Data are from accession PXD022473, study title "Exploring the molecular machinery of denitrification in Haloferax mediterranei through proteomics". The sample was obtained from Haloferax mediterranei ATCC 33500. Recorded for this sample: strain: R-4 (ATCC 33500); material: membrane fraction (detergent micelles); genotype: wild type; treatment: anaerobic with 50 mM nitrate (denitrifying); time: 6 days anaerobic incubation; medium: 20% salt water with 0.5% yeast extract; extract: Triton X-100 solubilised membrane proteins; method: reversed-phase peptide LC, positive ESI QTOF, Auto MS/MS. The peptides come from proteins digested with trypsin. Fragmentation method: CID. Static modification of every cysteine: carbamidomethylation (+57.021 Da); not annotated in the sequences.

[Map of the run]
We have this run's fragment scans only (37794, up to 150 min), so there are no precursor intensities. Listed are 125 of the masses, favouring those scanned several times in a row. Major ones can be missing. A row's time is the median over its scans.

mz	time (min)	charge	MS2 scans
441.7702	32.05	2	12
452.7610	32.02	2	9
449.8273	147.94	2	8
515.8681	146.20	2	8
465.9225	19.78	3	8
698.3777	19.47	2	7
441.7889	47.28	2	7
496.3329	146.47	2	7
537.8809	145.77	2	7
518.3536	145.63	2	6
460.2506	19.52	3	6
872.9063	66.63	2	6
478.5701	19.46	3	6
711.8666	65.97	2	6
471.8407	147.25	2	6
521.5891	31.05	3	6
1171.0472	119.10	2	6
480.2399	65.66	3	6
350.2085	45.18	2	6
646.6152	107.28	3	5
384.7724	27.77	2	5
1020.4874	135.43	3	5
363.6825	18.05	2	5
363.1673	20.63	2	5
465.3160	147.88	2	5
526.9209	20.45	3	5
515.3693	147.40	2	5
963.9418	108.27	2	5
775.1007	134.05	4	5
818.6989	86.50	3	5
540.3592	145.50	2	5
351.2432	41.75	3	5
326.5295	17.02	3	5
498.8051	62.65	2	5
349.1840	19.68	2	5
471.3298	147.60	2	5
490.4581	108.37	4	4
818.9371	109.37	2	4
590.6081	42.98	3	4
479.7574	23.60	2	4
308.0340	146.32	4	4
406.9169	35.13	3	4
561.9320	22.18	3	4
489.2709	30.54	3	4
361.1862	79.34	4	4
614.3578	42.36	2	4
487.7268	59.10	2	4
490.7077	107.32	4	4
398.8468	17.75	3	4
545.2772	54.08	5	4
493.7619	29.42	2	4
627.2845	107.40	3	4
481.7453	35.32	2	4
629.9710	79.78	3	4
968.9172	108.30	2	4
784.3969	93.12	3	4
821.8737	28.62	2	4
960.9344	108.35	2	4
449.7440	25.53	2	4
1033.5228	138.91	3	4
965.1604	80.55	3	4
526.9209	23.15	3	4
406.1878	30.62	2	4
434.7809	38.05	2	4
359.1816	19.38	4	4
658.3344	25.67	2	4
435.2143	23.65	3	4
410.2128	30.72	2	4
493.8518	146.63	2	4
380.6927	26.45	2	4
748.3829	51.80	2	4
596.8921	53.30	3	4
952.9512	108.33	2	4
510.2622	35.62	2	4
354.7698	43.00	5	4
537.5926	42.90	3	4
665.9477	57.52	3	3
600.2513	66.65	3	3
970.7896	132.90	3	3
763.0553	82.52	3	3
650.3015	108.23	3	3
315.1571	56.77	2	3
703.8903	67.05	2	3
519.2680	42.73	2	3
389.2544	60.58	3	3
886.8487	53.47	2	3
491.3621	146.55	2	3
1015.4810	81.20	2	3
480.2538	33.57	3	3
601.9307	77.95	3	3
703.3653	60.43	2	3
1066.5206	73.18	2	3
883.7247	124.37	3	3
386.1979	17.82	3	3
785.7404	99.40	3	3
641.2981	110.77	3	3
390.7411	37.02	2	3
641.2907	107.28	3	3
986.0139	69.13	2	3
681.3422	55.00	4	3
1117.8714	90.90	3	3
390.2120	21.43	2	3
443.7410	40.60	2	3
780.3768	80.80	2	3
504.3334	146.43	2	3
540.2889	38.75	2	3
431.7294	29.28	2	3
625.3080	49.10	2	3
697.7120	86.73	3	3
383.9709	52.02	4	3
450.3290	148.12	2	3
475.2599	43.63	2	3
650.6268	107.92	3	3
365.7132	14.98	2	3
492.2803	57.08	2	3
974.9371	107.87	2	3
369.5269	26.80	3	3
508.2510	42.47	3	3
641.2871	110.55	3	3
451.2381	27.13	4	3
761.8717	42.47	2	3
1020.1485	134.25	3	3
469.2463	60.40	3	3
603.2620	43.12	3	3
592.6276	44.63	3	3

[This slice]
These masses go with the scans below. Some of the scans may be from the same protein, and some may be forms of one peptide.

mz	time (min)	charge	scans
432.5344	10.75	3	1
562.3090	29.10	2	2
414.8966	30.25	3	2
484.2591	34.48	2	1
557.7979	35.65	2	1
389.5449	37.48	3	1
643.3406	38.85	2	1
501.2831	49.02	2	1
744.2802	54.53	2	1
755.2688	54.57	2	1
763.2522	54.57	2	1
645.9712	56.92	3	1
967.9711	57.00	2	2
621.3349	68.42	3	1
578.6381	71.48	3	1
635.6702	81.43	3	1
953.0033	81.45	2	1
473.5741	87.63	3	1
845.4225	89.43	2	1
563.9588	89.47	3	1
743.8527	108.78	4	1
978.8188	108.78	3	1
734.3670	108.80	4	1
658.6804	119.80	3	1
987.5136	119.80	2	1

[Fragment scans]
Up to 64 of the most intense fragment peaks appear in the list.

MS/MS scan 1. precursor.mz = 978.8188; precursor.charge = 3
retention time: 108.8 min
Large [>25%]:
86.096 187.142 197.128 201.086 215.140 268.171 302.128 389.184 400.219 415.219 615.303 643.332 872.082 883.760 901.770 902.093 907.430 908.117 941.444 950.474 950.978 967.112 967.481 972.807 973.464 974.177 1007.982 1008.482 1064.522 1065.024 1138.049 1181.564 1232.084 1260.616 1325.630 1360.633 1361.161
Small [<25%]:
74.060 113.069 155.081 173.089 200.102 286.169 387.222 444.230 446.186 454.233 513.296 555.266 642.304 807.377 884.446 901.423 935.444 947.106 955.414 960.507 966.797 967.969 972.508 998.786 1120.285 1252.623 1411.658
Assignments:
m/z 643.332: y5
m/z 400.219: y6++ +R
m/z 615.303: y10++
m/z 950.474: y17++
m/z 1007.982: y18++ +D
m/z 1064.522: y19++ +L
m/z 1138.049: y20++ +F
m/z 1181.564: y21++ +S
m/z 1232.084: y22++ +T
m/z 1260.616: y23++ +G
m/z 1360.633: y25++ +AE
m/z 907.430: y25+++
m/z 215.140: b2 +IT
m/z 286.169: b3 +A
m/z 415.219: b4 +E
m/z 807.377: b8
m/z 1325.630: y11-NH3
m/z 884.446: y16-H2O++
m/z 941.444: y17-H2O++
m/z 197.128: b2-H2O
m/z 454.233: b5-H2O
m/z 555.266: b6-H2O
m/z 642.304: b7-H2O
m/z 187.142: a2
m/z 387.222: a4
m/z 972.807: p-H2O+++
m/z 155.081: int. TA-H2O
m/z 173.089: int. TA
m/z 201.086: int. AE
m/z 74.060: immonium T
m/z 86.096: immonium L/I
m/z 950.978: y17++ 13C
m/z 1008.482: y18++ 13C
m/z 1065.024: y19++ 13C
Putative peptide: ITAEGTSFLDNAASDVLSDLDRPELER, probability 0.90
From: Small ribosomal subunit protein eS19 (rps19R, I3R5X7)

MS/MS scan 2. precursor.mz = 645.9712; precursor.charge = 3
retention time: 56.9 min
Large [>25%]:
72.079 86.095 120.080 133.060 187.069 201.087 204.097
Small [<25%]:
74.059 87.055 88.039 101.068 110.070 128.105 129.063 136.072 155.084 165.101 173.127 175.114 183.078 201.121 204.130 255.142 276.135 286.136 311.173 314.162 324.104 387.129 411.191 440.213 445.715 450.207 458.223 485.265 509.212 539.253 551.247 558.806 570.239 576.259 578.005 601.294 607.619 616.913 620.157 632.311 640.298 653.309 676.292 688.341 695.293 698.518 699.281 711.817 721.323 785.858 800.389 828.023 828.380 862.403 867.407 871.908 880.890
Assignments:
m/z 676.292: y6
m/z 445.715: y8++ +TI
m/z 458.223: b5
m/z 440.213: b5-H2O
m/z 201.121: a2
m/z 72.079: immonium V
m/z 74.059: immonium T
m/z 86.095: immonium L/I
m/z 88.039: immonium D
Putative peptide: EVAGTCASLGVTIEGEDAR picked at isotope +1, probability 0.45
From: Large ribosomal subunit protein uL11 (rplK, I3R886), if the peptide is right

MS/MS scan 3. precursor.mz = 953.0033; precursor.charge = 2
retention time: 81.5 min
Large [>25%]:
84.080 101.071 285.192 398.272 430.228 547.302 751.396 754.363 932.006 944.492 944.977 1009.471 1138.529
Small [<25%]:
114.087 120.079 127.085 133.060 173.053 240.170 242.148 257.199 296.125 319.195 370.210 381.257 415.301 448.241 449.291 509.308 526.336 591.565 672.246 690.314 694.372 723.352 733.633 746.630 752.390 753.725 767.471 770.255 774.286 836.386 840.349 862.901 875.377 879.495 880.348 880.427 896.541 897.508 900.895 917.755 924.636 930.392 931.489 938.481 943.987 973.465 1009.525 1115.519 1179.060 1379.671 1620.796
Assignments:
m/z 319.195: y3 +TAK
m/z 448.241: y4 +E
m/z 547.302: y5 +V
m/z 694.372: y6 +F
m/z 751.396: y7 +G
m/z 880.427: y8 +E
m/z 1009.471: y9 +E
m/z 1138.529: y10 +E
m/z 1379.671: y12 +QL
m/z 754.363: y13++ +Q
m/z 1620.796: y14 +L
m/z 285.192: b2 +K[Carbamyl]L
m/z 398.272: b3 +L
m/z 526.336: b4 +Q
m/z 767.471: b6 +QL
m/z 430.228: y4-H2O
m/z 381.257: b3-NH3
m/z 509.308: b4-NH3
m/z 879.495: b7-NH3
m/z 257.199: a2
m/z 943.987: p-H2O++
m/z 944.492: p-NH3++
m/z 242.148: int. LQ
m/z 84.080: immonium K-NH3
m/z 101.071: immonium Q
m/z 120.079: immonium F
Putative peptide: K[Carbamyl]LLQQLEEEGFVETAK, probability 0.85
From: Small ribosomal subunit protein eS19 (rps19R, I3R5X7)

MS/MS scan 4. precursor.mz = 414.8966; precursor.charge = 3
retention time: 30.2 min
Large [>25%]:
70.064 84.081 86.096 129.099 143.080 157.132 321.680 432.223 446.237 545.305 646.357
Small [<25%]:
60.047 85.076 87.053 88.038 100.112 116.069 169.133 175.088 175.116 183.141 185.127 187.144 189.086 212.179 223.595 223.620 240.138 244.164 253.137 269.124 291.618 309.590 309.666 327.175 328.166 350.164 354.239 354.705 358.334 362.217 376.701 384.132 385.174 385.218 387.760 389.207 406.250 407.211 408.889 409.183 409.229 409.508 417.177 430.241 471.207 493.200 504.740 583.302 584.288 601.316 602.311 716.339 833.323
Assignments:
m/z 175.116: y1 +R
m/z 389.207: y3 +VD
m/z 446.237: y4 +G
m/z 223.620: y4++
m/z 545.305: y5 +V
m/z 321.680: y6++ +P
m/z 407.211: y8++ +NG
m/z 430.241: b4
m/z 601.316: b6 +NG
m/z 583.302: b6-H2O
m/z 584.288: b6-NH3
m/z 408.889: p-H2O+++
m/z 269.124: int. NGP
m/z 70.064: immonium P
m/z 84.081: immonium K-NH3
m/z 88.038: immonium D
Putative peptide: KVAMNGPVGVDR, probability 0.99
From: Small ribosomal subunit protein eS19 (rps19R, I3R5X7)

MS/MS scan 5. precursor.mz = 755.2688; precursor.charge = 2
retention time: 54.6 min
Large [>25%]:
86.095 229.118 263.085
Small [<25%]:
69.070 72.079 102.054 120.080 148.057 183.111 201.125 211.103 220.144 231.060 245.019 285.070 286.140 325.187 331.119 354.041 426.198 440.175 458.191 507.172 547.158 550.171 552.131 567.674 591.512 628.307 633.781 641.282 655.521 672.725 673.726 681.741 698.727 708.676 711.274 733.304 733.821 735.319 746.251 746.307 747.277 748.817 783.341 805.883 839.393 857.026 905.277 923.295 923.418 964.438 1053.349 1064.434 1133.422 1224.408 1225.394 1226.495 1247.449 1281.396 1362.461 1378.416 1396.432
Assignments:
m/z 263.085: y2 +DE
m/z 905.277: y7
m/z 1224.408: y10 +GDF
m/z 1281.396: y11 +G
m/z 1396.432: y12 +D
m/z 229.118: b2 +ID
m/z 286.140: b3 +G
m/z 458.191: b5 +GD
m/z 1247.449: b11
m/z 1362.461: b12 +D
m/z 507.172: y4-H2O
m/z 1378.416: y12-H2O
m/z 440.175: b5-H2O
m/z 201.125: a2
m/z 746.251: p-H2O++
m/z 231.060: int. DD
m/z 86.095: immonium L/I
m/z 102.054: immonium E
m/z 120.080: immonium F
Putative peptide: IDGGDFDDQFDDE, carrying a sodium ion in place of a proton (+21.982 Da) at an undetermined site, probability 0.90
From: Large ribosomal subunit protein uL11 (rplK, I3R886)

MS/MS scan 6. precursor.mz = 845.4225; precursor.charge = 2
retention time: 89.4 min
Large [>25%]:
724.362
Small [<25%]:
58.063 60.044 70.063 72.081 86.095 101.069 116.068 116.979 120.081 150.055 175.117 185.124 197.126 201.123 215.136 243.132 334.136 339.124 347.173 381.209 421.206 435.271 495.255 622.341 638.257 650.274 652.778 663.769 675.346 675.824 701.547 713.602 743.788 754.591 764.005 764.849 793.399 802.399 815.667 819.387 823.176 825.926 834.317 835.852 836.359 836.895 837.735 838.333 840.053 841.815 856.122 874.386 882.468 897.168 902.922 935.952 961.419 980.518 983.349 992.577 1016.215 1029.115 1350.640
Assignments:
m/z 175.117: y1 +R
m/z 435.271: y3 +FI
m/z 882.468: y6 +NFW
m/z 1350.640: y10
m/z 675.824: y10++
m/z 724.362: y11++ +P
m/z 243.132: b2 +EL
m/z 675.346: b6-H2O
m/z 215.136: a2
m/z 836.895: p-NH3++
m/z 70.063: immonium P
m/z 86.095: immonium L/I
m/z 101.069: immonium Q
m/z 120.081: immonium F
Putative peptide: ELPPQQDNFWFIR, probability 0.90
From: Small ribosomal subunit protein eS19 (rps19R, I3R5X7)

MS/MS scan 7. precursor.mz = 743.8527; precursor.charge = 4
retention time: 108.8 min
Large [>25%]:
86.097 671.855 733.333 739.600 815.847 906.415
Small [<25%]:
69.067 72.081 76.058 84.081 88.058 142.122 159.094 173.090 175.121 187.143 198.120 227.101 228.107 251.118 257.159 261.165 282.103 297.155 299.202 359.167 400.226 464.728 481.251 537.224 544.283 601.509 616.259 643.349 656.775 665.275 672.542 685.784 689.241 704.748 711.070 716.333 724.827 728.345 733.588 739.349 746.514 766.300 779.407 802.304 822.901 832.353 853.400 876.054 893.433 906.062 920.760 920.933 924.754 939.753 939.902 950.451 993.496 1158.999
Assignments:
m/z 175.121: y1 +R
m/z 643.349: y5
m/z 400.226: y6++ +R
m/z 671.855: y11++
m/z 481.251: y12+++ +V
m/z 853.400: y23+++
m/z 187.143: a2
m/z 739.349: p-H2O++++
m/z 739.600: p-NH3++++
m/z 72.081: immonium V
m/z 86.097: immonium L/I
Putative peptide: ITAEGTSFLDNAASDVLSDLDRPELER plus a potassium ion in place of a proton (+37.956 Da), site not determined, probability 0.40
From: Small ribosomal subunit protein eS19 (rps19R, I3R5X7), if the peptide is right

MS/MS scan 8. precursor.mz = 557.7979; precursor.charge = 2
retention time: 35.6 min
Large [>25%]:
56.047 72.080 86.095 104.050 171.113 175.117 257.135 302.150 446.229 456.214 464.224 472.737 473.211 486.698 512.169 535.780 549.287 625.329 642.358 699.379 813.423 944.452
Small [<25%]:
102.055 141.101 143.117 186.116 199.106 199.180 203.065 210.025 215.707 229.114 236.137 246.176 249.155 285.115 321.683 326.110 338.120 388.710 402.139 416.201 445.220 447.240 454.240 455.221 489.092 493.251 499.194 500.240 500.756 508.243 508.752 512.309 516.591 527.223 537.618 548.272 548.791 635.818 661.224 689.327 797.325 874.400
Compared with scan 4, the neutral mass is about 128.09 Da lighter. Recurring here: scan 4's y1, y4 and y6++. Shifted by that mass: that scan's b4 to 302.150 (b3 here).
Assignments:
m/z 175.117: y1 +R
m/z 446.229: y4 +GVD
m/z 642.358: y6 +PV
m/z 321.683: y6++
m/z 699.379: y7 +G
m/z 813.423: y8 +N
m/z 944.452: y9 +M
m/z 472.737: y9++
m/z 508.243: y10++ +A
m/z 171.113: b2 +VA
m/z 302.150: b3 +M
m/z 416.201: b4 +N
m/z 473.211: b5 +G
m/z 625.329: y6-NH3
m/z 464.224: y9-NH3++
m/z 143.117: a2
m/z 445.220: a5
m/z 548.791: p-H2O++
m/z 72.080: immonium V
m/z 104.050: immonium M
Putative peptide: VAMNGPVGVDR, probability 0.90
From: Small ribosomal subunit protein eS19 (rps19R, I3R5X7)

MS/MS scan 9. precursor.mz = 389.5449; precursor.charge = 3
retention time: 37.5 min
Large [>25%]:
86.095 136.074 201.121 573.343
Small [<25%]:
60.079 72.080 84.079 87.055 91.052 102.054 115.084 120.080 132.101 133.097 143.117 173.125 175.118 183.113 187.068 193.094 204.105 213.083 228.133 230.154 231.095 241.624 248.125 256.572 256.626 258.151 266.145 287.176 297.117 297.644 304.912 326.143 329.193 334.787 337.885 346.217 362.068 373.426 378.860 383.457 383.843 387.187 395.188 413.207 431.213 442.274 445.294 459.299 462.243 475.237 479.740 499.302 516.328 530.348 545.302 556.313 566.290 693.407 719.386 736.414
Assignments:
m/z 175.118: y1 +R
m/z 346.217: y2 +K[Carbamyl]
m/z 459.299: y3 +L
m/z 230.154: y3++
m/z 516.328: y4 +G
m/z 573.343: y5 +G
m/z 287.176: y5++
m/z 736.414: y6 +Y
m/z 201.121: b2 +LS
m/z 431.213: b4 +TE
m/z 329.193: y2-NH3
m/z 442.274: y3-NH3
m/z 499.302: y4-NH3
m/z 556.313: y5-NH3
m/z 719.386: y6-NH3
m/z 475.237: y8-NH3++
m/z 183.113: b2-H2O
m/z 413.207: b4-H2O
m/z 173.125: a2
m/z 228.133: int. GGL
m/z 231.095: int. TE
m/z 86.095: immonium L/I
m/z 102.054: immonium E
m/z 136.074: immonium Y
Putative peptide: LSTEYGGLK[Carbamyl]R, probability 0.90
From: Small ribosomal subunit protein eS19 (rps19R, I3R5X7)

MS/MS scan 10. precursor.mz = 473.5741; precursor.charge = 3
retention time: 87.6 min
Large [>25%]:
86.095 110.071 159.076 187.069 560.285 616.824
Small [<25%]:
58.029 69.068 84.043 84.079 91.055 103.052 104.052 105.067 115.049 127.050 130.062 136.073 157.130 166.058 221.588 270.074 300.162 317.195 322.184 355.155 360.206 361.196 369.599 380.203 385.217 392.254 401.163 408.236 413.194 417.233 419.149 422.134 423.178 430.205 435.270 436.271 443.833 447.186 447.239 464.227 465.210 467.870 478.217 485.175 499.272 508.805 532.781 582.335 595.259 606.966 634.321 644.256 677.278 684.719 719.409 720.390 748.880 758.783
Assignments:
m/z 322.184: y2 +FR
m/z 435.270: y3 +I
m/z 582.335: y4 +F
m/z 719.409: y5 +H
m/z 360.206: y5++
m/z 560.285: y9++
m/z 616.824: y10++ +L
m/z 187.069: b2 +DA
m/z 408.236: y6-NH3++
m/z 159.076: a2
m/z 401.163: int. LGDD
m/z 86.095: immonium L/I
m/z 110.071: immonium H
Putative peptide: DALGDDIHFIFR, probability 0.99
From: LLM class flavin-dependent oxidoreductase (HFX_6363, I3RB74)

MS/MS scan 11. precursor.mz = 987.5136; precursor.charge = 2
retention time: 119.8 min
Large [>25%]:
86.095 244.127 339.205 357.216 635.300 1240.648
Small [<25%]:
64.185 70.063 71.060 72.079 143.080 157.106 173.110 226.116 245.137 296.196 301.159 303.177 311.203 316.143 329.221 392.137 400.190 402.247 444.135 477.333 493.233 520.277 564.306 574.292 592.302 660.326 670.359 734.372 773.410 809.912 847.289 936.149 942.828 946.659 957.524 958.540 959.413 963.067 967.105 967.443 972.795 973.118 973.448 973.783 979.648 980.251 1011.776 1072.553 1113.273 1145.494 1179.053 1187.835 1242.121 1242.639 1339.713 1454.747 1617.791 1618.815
Assignments:
m/z 303.177: y3 +AGR
m/z 402.247: y4 +V
m/z 660.326: y6 +EE
m/z 773.410: y7 +I
m/z 957.524: y9 +AL
m/z 1072.553: y10 +D
m/z 1240.648: y12 +PA
m/z 1339.713: y13 +V
m/z 670.359: y13++
m/z 1454.747: y14 +D
m/z 1617.791: y15 +Y
m/z 143.080: b1 +[Carbamyl]-V
m/z 244.127: b2 +T
m/z 357.216: b3 +I
m/z 520.277: b4 +Y
m/z 635.300: b5 +D
m/z 734.372: b6 +V
m/z 157.106: y1-H2O
m/z 226.116: b2-H2O
m/z 339.205: b3-H2O
m/z 329.221: a3
m/z 70.063: immonium P
m/z 72.079: immonium V
m/z 86.095: immonium L/I
Putative peptide: [Carbamyl]-VTIYDVPADALIEEVAGR, probability 0.90
From: Small ribosomal subunit protein eS19 (rps19R, I3R5X7)

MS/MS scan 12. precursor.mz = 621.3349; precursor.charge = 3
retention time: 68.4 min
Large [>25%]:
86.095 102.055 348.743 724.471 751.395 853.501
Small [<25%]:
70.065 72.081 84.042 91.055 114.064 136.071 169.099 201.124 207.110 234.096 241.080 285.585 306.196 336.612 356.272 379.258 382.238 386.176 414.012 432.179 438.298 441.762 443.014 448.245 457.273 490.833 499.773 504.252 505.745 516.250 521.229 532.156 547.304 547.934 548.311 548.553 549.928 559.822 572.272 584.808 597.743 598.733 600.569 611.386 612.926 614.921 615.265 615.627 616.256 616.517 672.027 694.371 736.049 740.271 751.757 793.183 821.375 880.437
Relative to scan 3, this peptide measures about 43.01 Da lighter. Recurring here: that scan's y4, y5, y6, y7 and y8. Moved by the same mass: that scan's b6 to 724.471.
Assignments:
m/z 448.245: y4
m/z 547.304: y5 +V
m/z 694.371: y6 +F
m/z 751.395: y7 +G
m/z 880.437: y8 +E
m/z 611.386: b5
m/z 306.196: b5++
m/z 724.471: b6 +L
m/z 853.501: b7 +E
m/z 584.808: b10++ +EEG
m/z 201.124: y2-NH3
m/z 72.081: immonium V
m/z 86.095: immonium L/I
m/z 102.055: immonium E
Putative peptide: KLLQQLEEEGFVETAK, probability 0.99
From: Small ribosomal subunit protein eS19 (rps19R, I3R5X7)

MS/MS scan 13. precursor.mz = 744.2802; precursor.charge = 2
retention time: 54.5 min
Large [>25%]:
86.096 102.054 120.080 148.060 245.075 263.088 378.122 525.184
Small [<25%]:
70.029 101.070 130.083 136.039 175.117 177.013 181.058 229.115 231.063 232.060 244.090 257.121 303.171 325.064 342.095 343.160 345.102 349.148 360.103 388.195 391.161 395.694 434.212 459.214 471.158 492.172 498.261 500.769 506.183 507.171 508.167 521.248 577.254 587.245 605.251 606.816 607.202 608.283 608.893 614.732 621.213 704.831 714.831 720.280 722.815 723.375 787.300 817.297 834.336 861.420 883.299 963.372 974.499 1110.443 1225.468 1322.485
Compared with scan 5, this peptide measures about 21.98 Da lighter. The peaks in common include that scan's b2 and y2. Moved by the same mass: that scan's b11 to 1225.468, y7 to 883.299.
Assignments:
m/z 148.060: y1 +E
m/z 263.088: y2 +D
m/z 525.184: y4 +FD
m/z 883.299: y7 +DDQ
m/z 229.115: b2 +ID
m/z 343.160: b4 +GG
m/z 605.251: b6 +DF
m/z 720.280: b7 +D
m/z 963.372: b9 +DQ
m/z 1110.443: b10 +F
m/z 1225.468: b11 +D
m/z 245.075: y2-H2O
m/z 360.103: y3-H2O
m/z 507.171: y4-H2O
m/z 587.245: b6-H2O
m/z 817.297: b8-H2O
m/z 1322.485: b12-H2O
m/z 231.063: int. DD
m/z 345.102: int. DGGD
m/z 391.161: int. DQF
m/z 86.096: immonium L/I
m/z 101.070: immonium Q
m/z 102.054: immonium E
m/z 120.080: immonium F
Putative peptide: IDGGDFDDQFDDE, probability 0.99
From: Large ribosomal subunit protein uL11 (rplK, I3R886)

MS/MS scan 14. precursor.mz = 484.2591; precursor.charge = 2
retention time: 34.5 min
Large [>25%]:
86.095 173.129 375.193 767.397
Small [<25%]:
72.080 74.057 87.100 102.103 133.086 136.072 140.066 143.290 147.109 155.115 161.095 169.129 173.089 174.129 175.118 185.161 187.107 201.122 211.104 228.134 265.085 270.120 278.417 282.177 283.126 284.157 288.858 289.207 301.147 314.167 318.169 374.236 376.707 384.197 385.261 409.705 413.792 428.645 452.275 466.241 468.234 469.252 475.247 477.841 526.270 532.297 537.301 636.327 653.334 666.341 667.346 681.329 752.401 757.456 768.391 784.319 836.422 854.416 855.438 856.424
Relative to scan 9, the neutral mass is about 199.11 Da lighter. The peaks in common include scan 9's b2. Shifted by that mass: that scan's y2 to 147.109 (y1 here), y5 to 374.236 (y4 here), y6 to 537.301 (y5 here).
Assignments:
m/z 147.109: y1 +K
m/z 374.236: y4 +GGL
m/z 537.301: y5 +Y
m/z 666.341: y6 +E
m/z 767.397: y7 +T
m/z 384.197: y7++
m/z 854.416: y8 +S
m/z 201.122: b2 +LS
m/z 375.193: y7-H2O++
m/z 836.422: y8-H2O
m/z 284.157: b3-H2O
m/z 173.129: a2
m/z 475.247: p-H2O++
m/z 228.134: int. GGL
m/z 86.095: immonium L/I
m/z 136.072: immonium Y
m/z 87.100: immonium L/I 13C
Putative peptide: LSTEYGGLK, probability 0.99
From: Small ribosomal subunit protein eS19 (rps19R, I3R5X7)

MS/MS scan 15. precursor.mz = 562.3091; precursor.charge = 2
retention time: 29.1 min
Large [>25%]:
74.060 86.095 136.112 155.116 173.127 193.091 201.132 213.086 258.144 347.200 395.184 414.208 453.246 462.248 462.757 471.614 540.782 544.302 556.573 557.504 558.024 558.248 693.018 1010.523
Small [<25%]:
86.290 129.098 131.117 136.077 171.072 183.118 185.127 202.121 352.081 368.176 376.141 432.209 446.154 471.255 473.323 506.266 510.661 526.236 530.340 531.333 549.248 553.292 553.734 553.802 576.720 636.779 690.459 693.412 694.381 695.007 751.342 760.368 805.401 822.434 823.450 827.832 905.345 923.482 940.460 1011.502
Against scan 9, the neutral mass is about 43.01 Da lighter. Moved by the same mass: that scan's y4 to 473.323, y5 to 530.340, y6 to 693.412.
Assignments:
m/z 473.323: y4
m/z 530.340: y5 +G
m/z 693.412: y6 +Y
m/z 347.200: y6++
m/z 822.434: y7 +E
m/z 923.482: y8 +T
m/z 462.248: y8++
m/z 1010.523: y9 +S
m/z 805.401: y7-NH3
m/z 453.246: y8-H2O++
m/z 173.127: a2
m/z 553.292: p-H2O++
m/z 553.802: p-NH3++
m/z 74.060: immonium T
m/z 86.095: immonium L/I
m/z 136.077: immonium Y
Putative peptide: LSTEYGGLKR, probability 0.99
From: Small ribosomal subunit protein eS19 (rps19R, I3R5X7)

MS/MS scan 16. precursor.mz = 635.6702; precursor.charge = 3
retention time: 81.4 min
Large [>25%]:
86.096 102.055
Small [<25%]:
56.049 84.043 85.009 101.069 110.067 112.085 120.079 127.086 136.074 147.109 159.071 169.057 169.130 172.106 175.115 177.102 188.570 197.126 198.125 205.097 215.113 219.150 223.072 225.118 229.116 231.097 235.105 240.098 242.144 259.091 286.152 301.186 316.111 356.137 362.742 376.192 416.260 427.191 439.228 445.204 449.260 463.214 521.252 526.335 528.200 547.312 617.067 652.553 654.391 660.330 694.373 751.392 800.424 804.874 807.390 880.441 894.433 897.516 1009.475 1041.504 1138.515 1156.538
Same neutral mass as scan 3, in a different charge state and at about the same time. Recurring here: scan 3's b4, y5, y6, y7, y8, y9 and y10.
Assignments:
m/z 547.312: y5
m/z 694.373: y6 +F
m/z 751.392: y7 +G
m/z 880.441: y8 +E
m/z 1009.475: y9 +E
m/z 1138.515: y10 +E
m/z 526.335: b4
m/z 654.391: b5 +Q
m/z 301.186: y3-H2O
m/z 316.111: int. EEG
m/z 84.043: immonium E-H2O
m/z 86.096: immonium L/I
m/z 101.069: immonium Q
m/z 102.055: immonium E
m/z 120.079: immonium F
Putative peptide: K[Carbamyl]LLQQLEEEGFVETAK, probability 0.65; [Carbamyl]-KLLQQLEEEGFVETAK, probability 0.20
The doubt is over which residue is modified.
From: Small ribosomal subunit protein eS19 (rps19R, I3R5X7)

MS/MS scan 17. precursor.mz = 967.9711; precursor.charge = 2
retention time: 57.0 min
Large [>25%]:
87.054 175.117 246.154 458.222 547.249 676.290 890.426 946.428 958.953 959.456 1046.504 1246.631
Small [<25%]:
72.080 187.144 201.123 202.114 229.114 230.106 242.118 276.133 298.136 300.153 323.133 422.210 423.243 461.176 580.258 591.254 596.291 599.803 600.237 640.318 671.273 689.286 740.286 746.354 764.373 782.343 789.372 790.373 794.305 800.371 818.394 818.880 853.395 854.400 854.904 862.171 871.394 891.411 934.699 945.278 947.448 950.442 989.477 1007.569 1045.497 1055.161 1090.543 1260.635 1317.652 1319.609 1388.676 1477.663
Assignments:
m/z 175.117: y1 +R
m/z 246.154: y2 +A
m/z 547.249: y5 +GED
m/z 676.290: y6 +E
m/z 789.372: y7 +I
m/z 890.426: y8 +T
m/z 989.477: y9 +V
m/z 1046.504: y10 +G
m/z 1246.631: y12 +SL
m/z 1317.652: y13 +A
m/z 818.394: y16++ +GTC
m/z 229.114: b2 +EV
m/z 300.153: b3 +A
m/z 458.222: b5 +GT
m/z 689.286: b7 +CA
m/z 946.428: b10 +SLG
m/z 1045.497: b11 +V
m/z 1388.676: b14 +TIE
m/z 600.237: b6-H2O
m/z 671.273: b7-H2O
m/z 871.394: b9-H2O
m/z 201.123: a2
m/z 958.953: p-H2O++
m/z 959.456: p-NH3++
m/z 72.080: immonium V
Putative peptide: EVAGTCASLGVTIEGEDAR, probability 0.90
From: Large ribosomal subunit protein uL11 (rplK, I3R886)

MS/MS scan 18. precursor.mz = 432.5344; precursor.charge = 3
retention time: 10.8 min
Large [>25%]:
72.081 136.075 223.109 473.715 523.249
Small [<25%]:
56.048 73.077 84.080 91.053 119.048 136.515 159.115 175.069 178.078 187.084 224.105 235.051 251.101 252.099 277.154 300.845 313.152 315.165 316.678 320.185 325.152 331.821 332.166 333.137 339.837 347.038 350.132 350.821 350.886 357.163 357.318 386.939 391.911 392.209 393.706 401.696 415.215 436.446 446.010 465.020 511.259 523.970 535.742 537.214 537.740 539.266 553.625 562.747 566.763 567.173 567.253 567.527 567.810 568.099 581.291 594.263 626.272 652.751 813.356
Assignments:
m/z 392.209: y4
m/z 594.263: y6 +SD
m/z 401.696: y8++ +AH
m/z 473.715: y10++ +SG
m/z 523.249: y11++ +V
m/z 566.763: y12++ +S
m/z 251.101: b2 +YS
m/z 357.163: y7-H2O++
m/z 332.166: b3-H2O
m/z 223.109: a2
m/z 315.165: int. VSGA
m/z 72.081: immonium V
m/z 84.080: immonium K-NH3
m/z 136.075: immonium Y
Putative peptide: YSVSGAHSDTGSK, probability 0.98
From: Small ribosomal subunit protein eS19 (rps19R, I3R5X7)

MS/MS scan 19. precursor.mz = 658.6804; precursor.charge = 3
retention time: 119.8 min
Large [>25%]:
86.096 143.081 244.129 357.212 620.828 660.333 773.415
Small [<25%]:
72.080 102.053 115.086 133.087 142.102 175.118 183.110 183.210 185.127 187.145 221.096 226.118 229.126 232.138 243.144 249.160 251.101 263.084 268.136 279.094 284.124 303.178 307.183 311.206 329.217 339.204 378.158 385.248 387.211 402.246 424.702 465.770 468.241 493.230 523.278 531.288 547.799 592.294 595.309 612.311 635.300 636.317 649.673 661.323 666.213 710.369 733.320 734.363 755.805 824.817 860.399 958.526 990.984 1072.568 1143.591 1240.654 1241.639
The same neutral mass as scan 11, in a different charge state and at about the same time. Shared peaks include scan 11's b5, b6, y3, y4, y6, y7, y10 and y12.
Assignments:
m/z 175.118: y1 +R
m/z 232.138: y2 +G
m/z 303.178: y3 +A
m/z 402.246: y4 +V
m/z 531.288: y5 +E
m/z 660.333: y6 +E
m/z 773.415: y7 +I
m/z 387.211: y7++
m/z 1072.568: y10 +DAL
m/z 1143.591: y11 +A
m/z 1240.654: y12 +P
m/z 620.828: y12++
m/z 143.081: b1 +[Carbamyl]-V
m/z 244.129: b2 +T
m/z 357.212: b3 +I
m/z 635.300: b5 +YD
m/z 734.363: b6 +V
m/z 612.311: y12-NH3++
m/z 226.118: b2-H2O
m/z 339.204: b3-H2O
m/z 115.086: a1
m/z 329.217: a3
m/z 185.127: int. AL
m/z 251.101: int. YD-CO
m/z 279.094: int. YD
m/z 284.124: int. PAD
m/z 468.241: int. PADAL
m/z 493.230: int. TIYD
m/z 72.080: immonium V
m/z 86.096: immonium L/I
Putative peptide: [Carbamyl]-VTIYDVPADALIEEVAGR, probability 0.90
From: Small ribosomal subunit protein eS19 (rps19R, I3R5X7)

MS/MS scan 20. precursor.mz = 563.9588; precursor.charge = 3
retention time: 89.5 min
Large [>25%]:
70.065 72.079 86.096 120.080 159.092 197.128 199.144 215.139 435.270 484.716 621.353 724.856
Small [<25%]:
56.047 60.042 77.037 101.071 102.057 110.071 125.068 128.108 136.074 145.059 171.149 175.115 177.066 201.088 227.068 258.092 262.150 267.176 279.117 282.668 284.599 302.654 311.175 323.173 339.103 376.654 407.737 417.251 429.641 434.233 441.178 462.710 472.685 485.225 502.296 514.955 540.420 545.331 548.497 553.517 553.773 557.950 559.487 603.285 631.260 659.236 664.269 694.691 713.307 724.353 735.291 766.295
Assignments:
m/z 435.270: y3 +FIR
m/z 621.353: y4 +W
m/z 311.175: y4++
m/z 724.353: y11++
m/z 102.057: a1
m/z 215.139: a2
m/z 557.950: p-H2O+++
m/z 323.173: int. PPQ
m/z 70.065: immonium P
m/z 86.096: immonium L/I
m/z 101.071: immonium Q
m/z 120.080: immonium F
m/z 159.092: immonium W
Putative peptide: ELPPQQDNFWFIR, probability 0.70
From: Small ribosomal subunit protein eS19 (rps19R, I3R5X7), if the peptide is right

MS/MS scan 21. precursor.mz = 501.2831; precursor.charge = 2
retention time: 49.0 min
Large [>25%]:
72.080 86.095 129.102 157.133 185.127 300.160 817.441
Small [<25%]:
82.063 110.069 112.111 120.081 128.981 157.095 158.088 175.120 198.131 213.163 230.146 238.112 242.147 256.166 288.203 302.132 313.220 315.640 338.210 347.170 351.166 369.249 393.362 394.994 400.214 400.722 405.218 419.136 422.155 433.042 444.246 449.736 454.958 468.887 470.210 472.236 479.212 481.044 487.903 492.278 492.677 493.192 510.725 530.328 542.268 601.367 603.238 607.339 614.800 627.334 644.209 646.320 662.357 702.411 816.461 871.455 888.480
Assignments:
m/z 175.120: y1 +R
m/z 288.203: y2 +L
m/z 530.328: y4 +EL
m/z 601.367: y5 +A
m/z 702.411: y6 +T
m/z 817.441: y7 +D
m/z 888.480: y8 +A
m/z 185.127: b2 +LA
m/z 300.160: b3 +D
m/z 472.236: b5 +TA
m/z 400.214: y7-H2O++
m/z 871.455: y8-NH3
m/z 157.133: a2
m/z 444.246: a5
m/z 492.278: p-H2O++
m/z 302.132: int. TAE
m/z 86.095: immonium L/I
Putative peptide: LADTAELLR, probability 0.99
From: LLM class flavin-dependent oxidoreductase (HFX_6363, I3RB74)

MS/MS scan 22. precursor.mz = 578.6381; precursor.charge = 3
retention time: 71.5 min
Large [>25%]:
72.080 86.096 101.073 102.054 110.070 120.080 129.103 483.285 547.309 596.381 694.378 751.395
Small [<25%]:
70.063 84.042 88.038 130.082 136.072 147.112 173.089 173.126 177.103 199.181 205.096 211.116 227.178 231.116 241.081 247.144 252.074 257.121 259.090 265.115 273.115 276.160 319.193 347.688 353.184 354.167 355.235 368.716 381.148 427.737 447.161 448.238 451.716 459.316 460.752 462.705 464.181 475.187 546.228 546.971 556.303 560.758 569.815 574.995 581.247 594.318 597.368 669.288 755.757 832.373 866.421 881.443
Compared with scan 12, this peptide measures about 128.09 Da lighter. The peaks in common include scan 12's y4, y5, y6 and y7. Moved by the same mass: that scan's b5 to 483.285 (b4 here), b6 to 596.381 (b5 here).
Assignments:
m/z 147.112: y1 +K
m/z 319.193: y3 +TA
m/z 448.238: y4 +E
m/z 547.309: y5 +V
m/z 694.378: y6 +F
m/z 347.688: y6++
m/z 751.395: y7 +G
m/z 227.178: b2 +LL
m/z 355.235: b3 +Q
m/z 483.285: b4 +Q
m/z 596.381: b5 +L
m/z 129.103: y1-H2O
m/z 560.758: y10-H2O++
m/z 199.181: a2
m/z 72.080: immonium V
m/z 86.096: immonium L/I
m/z 102.054: immonium E
m/z 120.080: immonium F
Putative peptide: LLQQLEEEGFVETAK, probability 0.99
From: Small ribosomal subunit protein eS19 (rps19R, I3R5X7)

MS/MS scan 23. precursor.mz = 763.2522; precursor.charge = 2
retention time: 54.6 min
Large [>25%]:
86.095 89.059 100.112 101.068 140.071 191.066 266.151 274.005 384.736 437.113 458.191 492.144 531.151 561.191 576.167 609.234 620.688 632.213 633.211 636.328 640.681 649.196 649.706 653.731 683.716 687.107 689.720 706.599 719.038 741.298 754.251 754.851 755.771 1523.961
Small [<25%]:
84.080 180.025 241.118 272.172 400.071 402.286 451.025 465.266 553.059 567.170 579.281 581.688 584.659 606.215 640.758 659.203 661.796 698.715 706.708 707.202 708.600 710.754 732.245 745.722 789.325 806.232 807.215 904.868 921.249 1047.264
Assignments:
m/z 921.249: y7
m/z 458.191: b5
m/z 754.251: p-H2O++
m/z 86.095: immonium L/I
Putative peptide: IDGGDFDDQFDDE with a calcium ion in place of two protons (+37.947 Da) (unlocalised), probability 0.40
From: Large ribosomal subunit protein uL11 (rplK, I3R886), if the peptide is right

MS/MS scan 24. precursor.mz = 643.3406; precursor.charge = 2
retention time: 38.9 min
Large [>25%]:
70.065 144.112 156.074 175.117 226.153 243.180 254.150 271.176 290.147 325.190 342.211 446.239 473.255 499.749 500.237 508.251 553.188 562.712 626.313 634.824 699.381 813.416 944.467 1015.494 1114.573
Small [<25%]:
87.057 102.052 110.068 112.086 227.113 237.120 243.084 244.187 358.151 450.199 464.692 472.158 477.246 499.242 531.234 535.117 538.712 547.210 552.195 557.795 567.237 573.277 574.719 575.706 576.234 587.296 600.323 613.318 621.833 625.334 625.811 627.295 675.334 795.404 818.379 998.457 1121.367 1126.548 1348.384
Compared with scan 8, the neutral mass is about 171.09 Da heavier. The peaks in common include scan 8's y1, y4, y7, y8, y9 and y10++. Moved by the same mass: that scan's b4 to 587.296 (b5 here).
Assignments:
m/z 175.117: y1 +R
m/z 290.147: y2 +D
m/z 446.239: y4 +GV
m/z 699.381: y7 +GPV
m/z 813.416: y8 +N
m/z 944.467: y9 +M
m/z 1015.494: y10 +A
m/z 508.251: y10++
m/z 1114.573: y11 +V
m/z 557.795: y11++
m/z 271.176: b2 +K[Carbamyl]V
m/z 342.211: b3 +A
m/z 473.255: b4 +M
m/z 587.296: b5 +N
m/z 625.334: y6-NH3
m/z 795.404: y8-H2O
m/z 998.457: y10-NH3
m/z 499.242: y10-H2O++
m/z 499.749: y10-NH3++
m/z 254.150: b2-NH3
m/z 325.190: b3-NH3
m/z 626.313: b6-H2O
m/z 627.295: b6-NH3
m/z 144.112: a1
m/z 243.180: a2
m/z 634.824: p-NH3++
m/z 70.065: immonium P
m/z 87.057: immonium N
m/z 112.086: immonium R-NH3
Putative peptide: K[Carbamyl]VAMNGPVGVDR, probability 0.60; [Carbamyl]-KVAMNGPVGVDR, probability 0.30
The doubt is over which residue is modified.
From: Small ribosomal subunit protein eS19 (rps19R, I3R5X7)

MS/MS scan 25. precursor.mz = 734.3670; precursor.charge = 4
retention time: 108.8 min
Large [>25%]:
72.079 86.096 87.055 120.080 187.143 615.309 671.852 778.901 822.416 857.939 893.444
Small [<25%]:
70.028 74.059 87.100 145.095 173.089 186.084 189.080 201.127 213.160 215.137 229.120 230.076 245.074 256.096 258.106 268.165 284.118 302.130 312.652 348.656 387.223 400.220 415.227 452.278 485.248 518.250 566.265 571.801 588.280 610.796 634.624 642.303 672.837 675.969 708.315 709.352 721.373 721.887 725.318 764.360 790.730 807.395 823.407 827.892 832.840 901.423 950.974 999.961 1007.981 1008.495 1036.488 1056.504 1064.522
Same neutral mass as scan 1, at another charge and at about the same time. The peaks in common include that scan's b2, b4, b8, y6++, y10++, y18++ and y19++.
Assignments:
m/z 400.220: y6++
m/z 571.801: y9++ +DLD
m/z 615.309: y10++ +S
m/z 671.852: y11++ +L
m/z 721.373: y12++ +V
m/z 778.901: y13++ +D
m/z 822.416: y14++ +S
m/z 857.939: y15++ +A
m/z 893.444: y16++ +A
m/z 1007.981: y18++ +DN
m/z 1064.522: y19++ +L
m/z 215.137: b2 +IT
m/z 415.227: b4 +AE
m/z 807.395: b8
m/z 268.165: b3-H2O
m/z 642.303: b7-H2O
m/z 187.143: a2
m/z 387.223: a4
m/z 213.160: int. VL
m/z 229.120: int. LD
m/z 230.076: int. DN
m/z 258.106: int. AEG
m/z 72.079: immonium V
m/z 74.059: immonium T
m/z 86.096: immonium L/I
m/z 87.055: immonium N
m/z 120.080: immonium F
m/z 87.100: immonium L/I 13C
Putative peptide: ITAEGTSFLDNAASDVLSDLDRPELER, probability 0.99
From: Small ribosomal subunit protein eS19 (rps19R, I3R5X7)

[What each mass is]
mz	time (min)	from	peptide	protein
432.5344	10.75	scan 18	YSVSGAHSDTGSK	rps19R
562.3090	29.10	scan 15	LSTEYGGLKR	rps19R
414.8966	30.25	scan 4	KVAMNGPVGVDR	rps19R
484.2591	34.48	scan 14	LSTEYGGLK	rps19R
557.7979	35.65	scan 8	VAMNGPVGVDR	rps19R
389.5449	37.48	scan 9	LSTEYGGLK[Carbamyl]R	rps19R
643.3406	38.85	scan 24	K[Carbamyl]VAMNGPVGVDR (site uncertain)	rps19R
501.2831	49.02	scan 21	LADTAELLR	LLM class flavin-dependent oxidoreductase (I3RB74)
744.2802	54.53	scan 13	IDGGDFDDQFDDE	rplK
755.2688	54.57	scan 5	IDGGDFDDQFDDE and a sodium ion in place of a proton (+21.982 Da), position not fixed by the fragments	rplK
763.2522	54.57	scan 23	IDGGDFDDQFDDE with a calcium ion in place of two protons (+37.947 Da) (unlocalised) (only a guess)	rplK, if the peptide is right
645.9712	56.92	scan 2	EVAGTCASLGVTIEGEDAR picked at isotope +1 (only a guess)	rplK, if the peptide is right
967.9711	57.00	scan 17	EVAGTCASLGVTIEGEDAR	rplK
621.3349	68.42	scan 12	KLLQQLEEEGFVETAK	rps19R
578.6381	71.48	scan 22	LLQQLEEEGFVETAK	rps19R
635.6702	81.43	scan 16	K[Carbamyl]LLQQLEEEGFVETAK (site uncertain)	rps19R
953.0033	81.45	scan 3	K[Carbamyl]LLQQLEEEGFVETAK	rps19R
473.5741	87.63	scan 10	DALGDDIHFIFR	LLM class flavin-dependent oxidoreductase (I3RB74)
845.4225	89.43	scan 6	ELPPQQDNFWFIR	rps19R
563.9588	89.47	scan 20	ELPPQQDNFWFIR (uncertain)	rps19R, if the peptide is right
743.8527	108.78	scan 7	ITAEGTSFLDNAASDVLSDLDRPELER + a potassium ion in place of a proton (+37.956 Da) (site open) (only a guess)	rps19R, if the peptide is right
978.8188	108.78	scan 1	ITAEGTSFLDNAASDVLSDLDRPELER	rps19R
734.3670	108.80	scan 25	ITAEGTSFLDNAASDVLSDLDRPELER	rps19R
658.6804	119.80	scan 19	[Carbamyl]-VTIYDVPADALIEEVAGR	rps19R
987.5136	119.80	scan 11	[Carbamyl]-VTIYDVPADALIEEVAGR	rps19R

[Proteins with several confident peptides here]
- Scans 1, 3, 4, 6, 8, 9, 11, 12, 14, 15, 16, 18, 19, 22, 24 and 25: 10 peptides of Small ribosomal subunit protein eS19 (rps19R, I3R5X7). These scans cover residues 2-19, 40-52, 59-80, 85-97, 102-117 and 123-149 of its 151 residues. Scans 7 and 20 may belong here too.
- Scans 5, 13 and 17: 2 peptides of Large ribosomal subunit protein uL11 (rplK, I3R886). These scans cover residues 123-141 and 147-159 of its 159 residues. Scans 2 and 23 may belong here too.
- Scans 10 and 21: 2 peptides of LLM class flavin-dependent oxidoreductase (HFX_6363, I3RB74). These scans cover residues 131-139 and 296-307 of its 333 residues.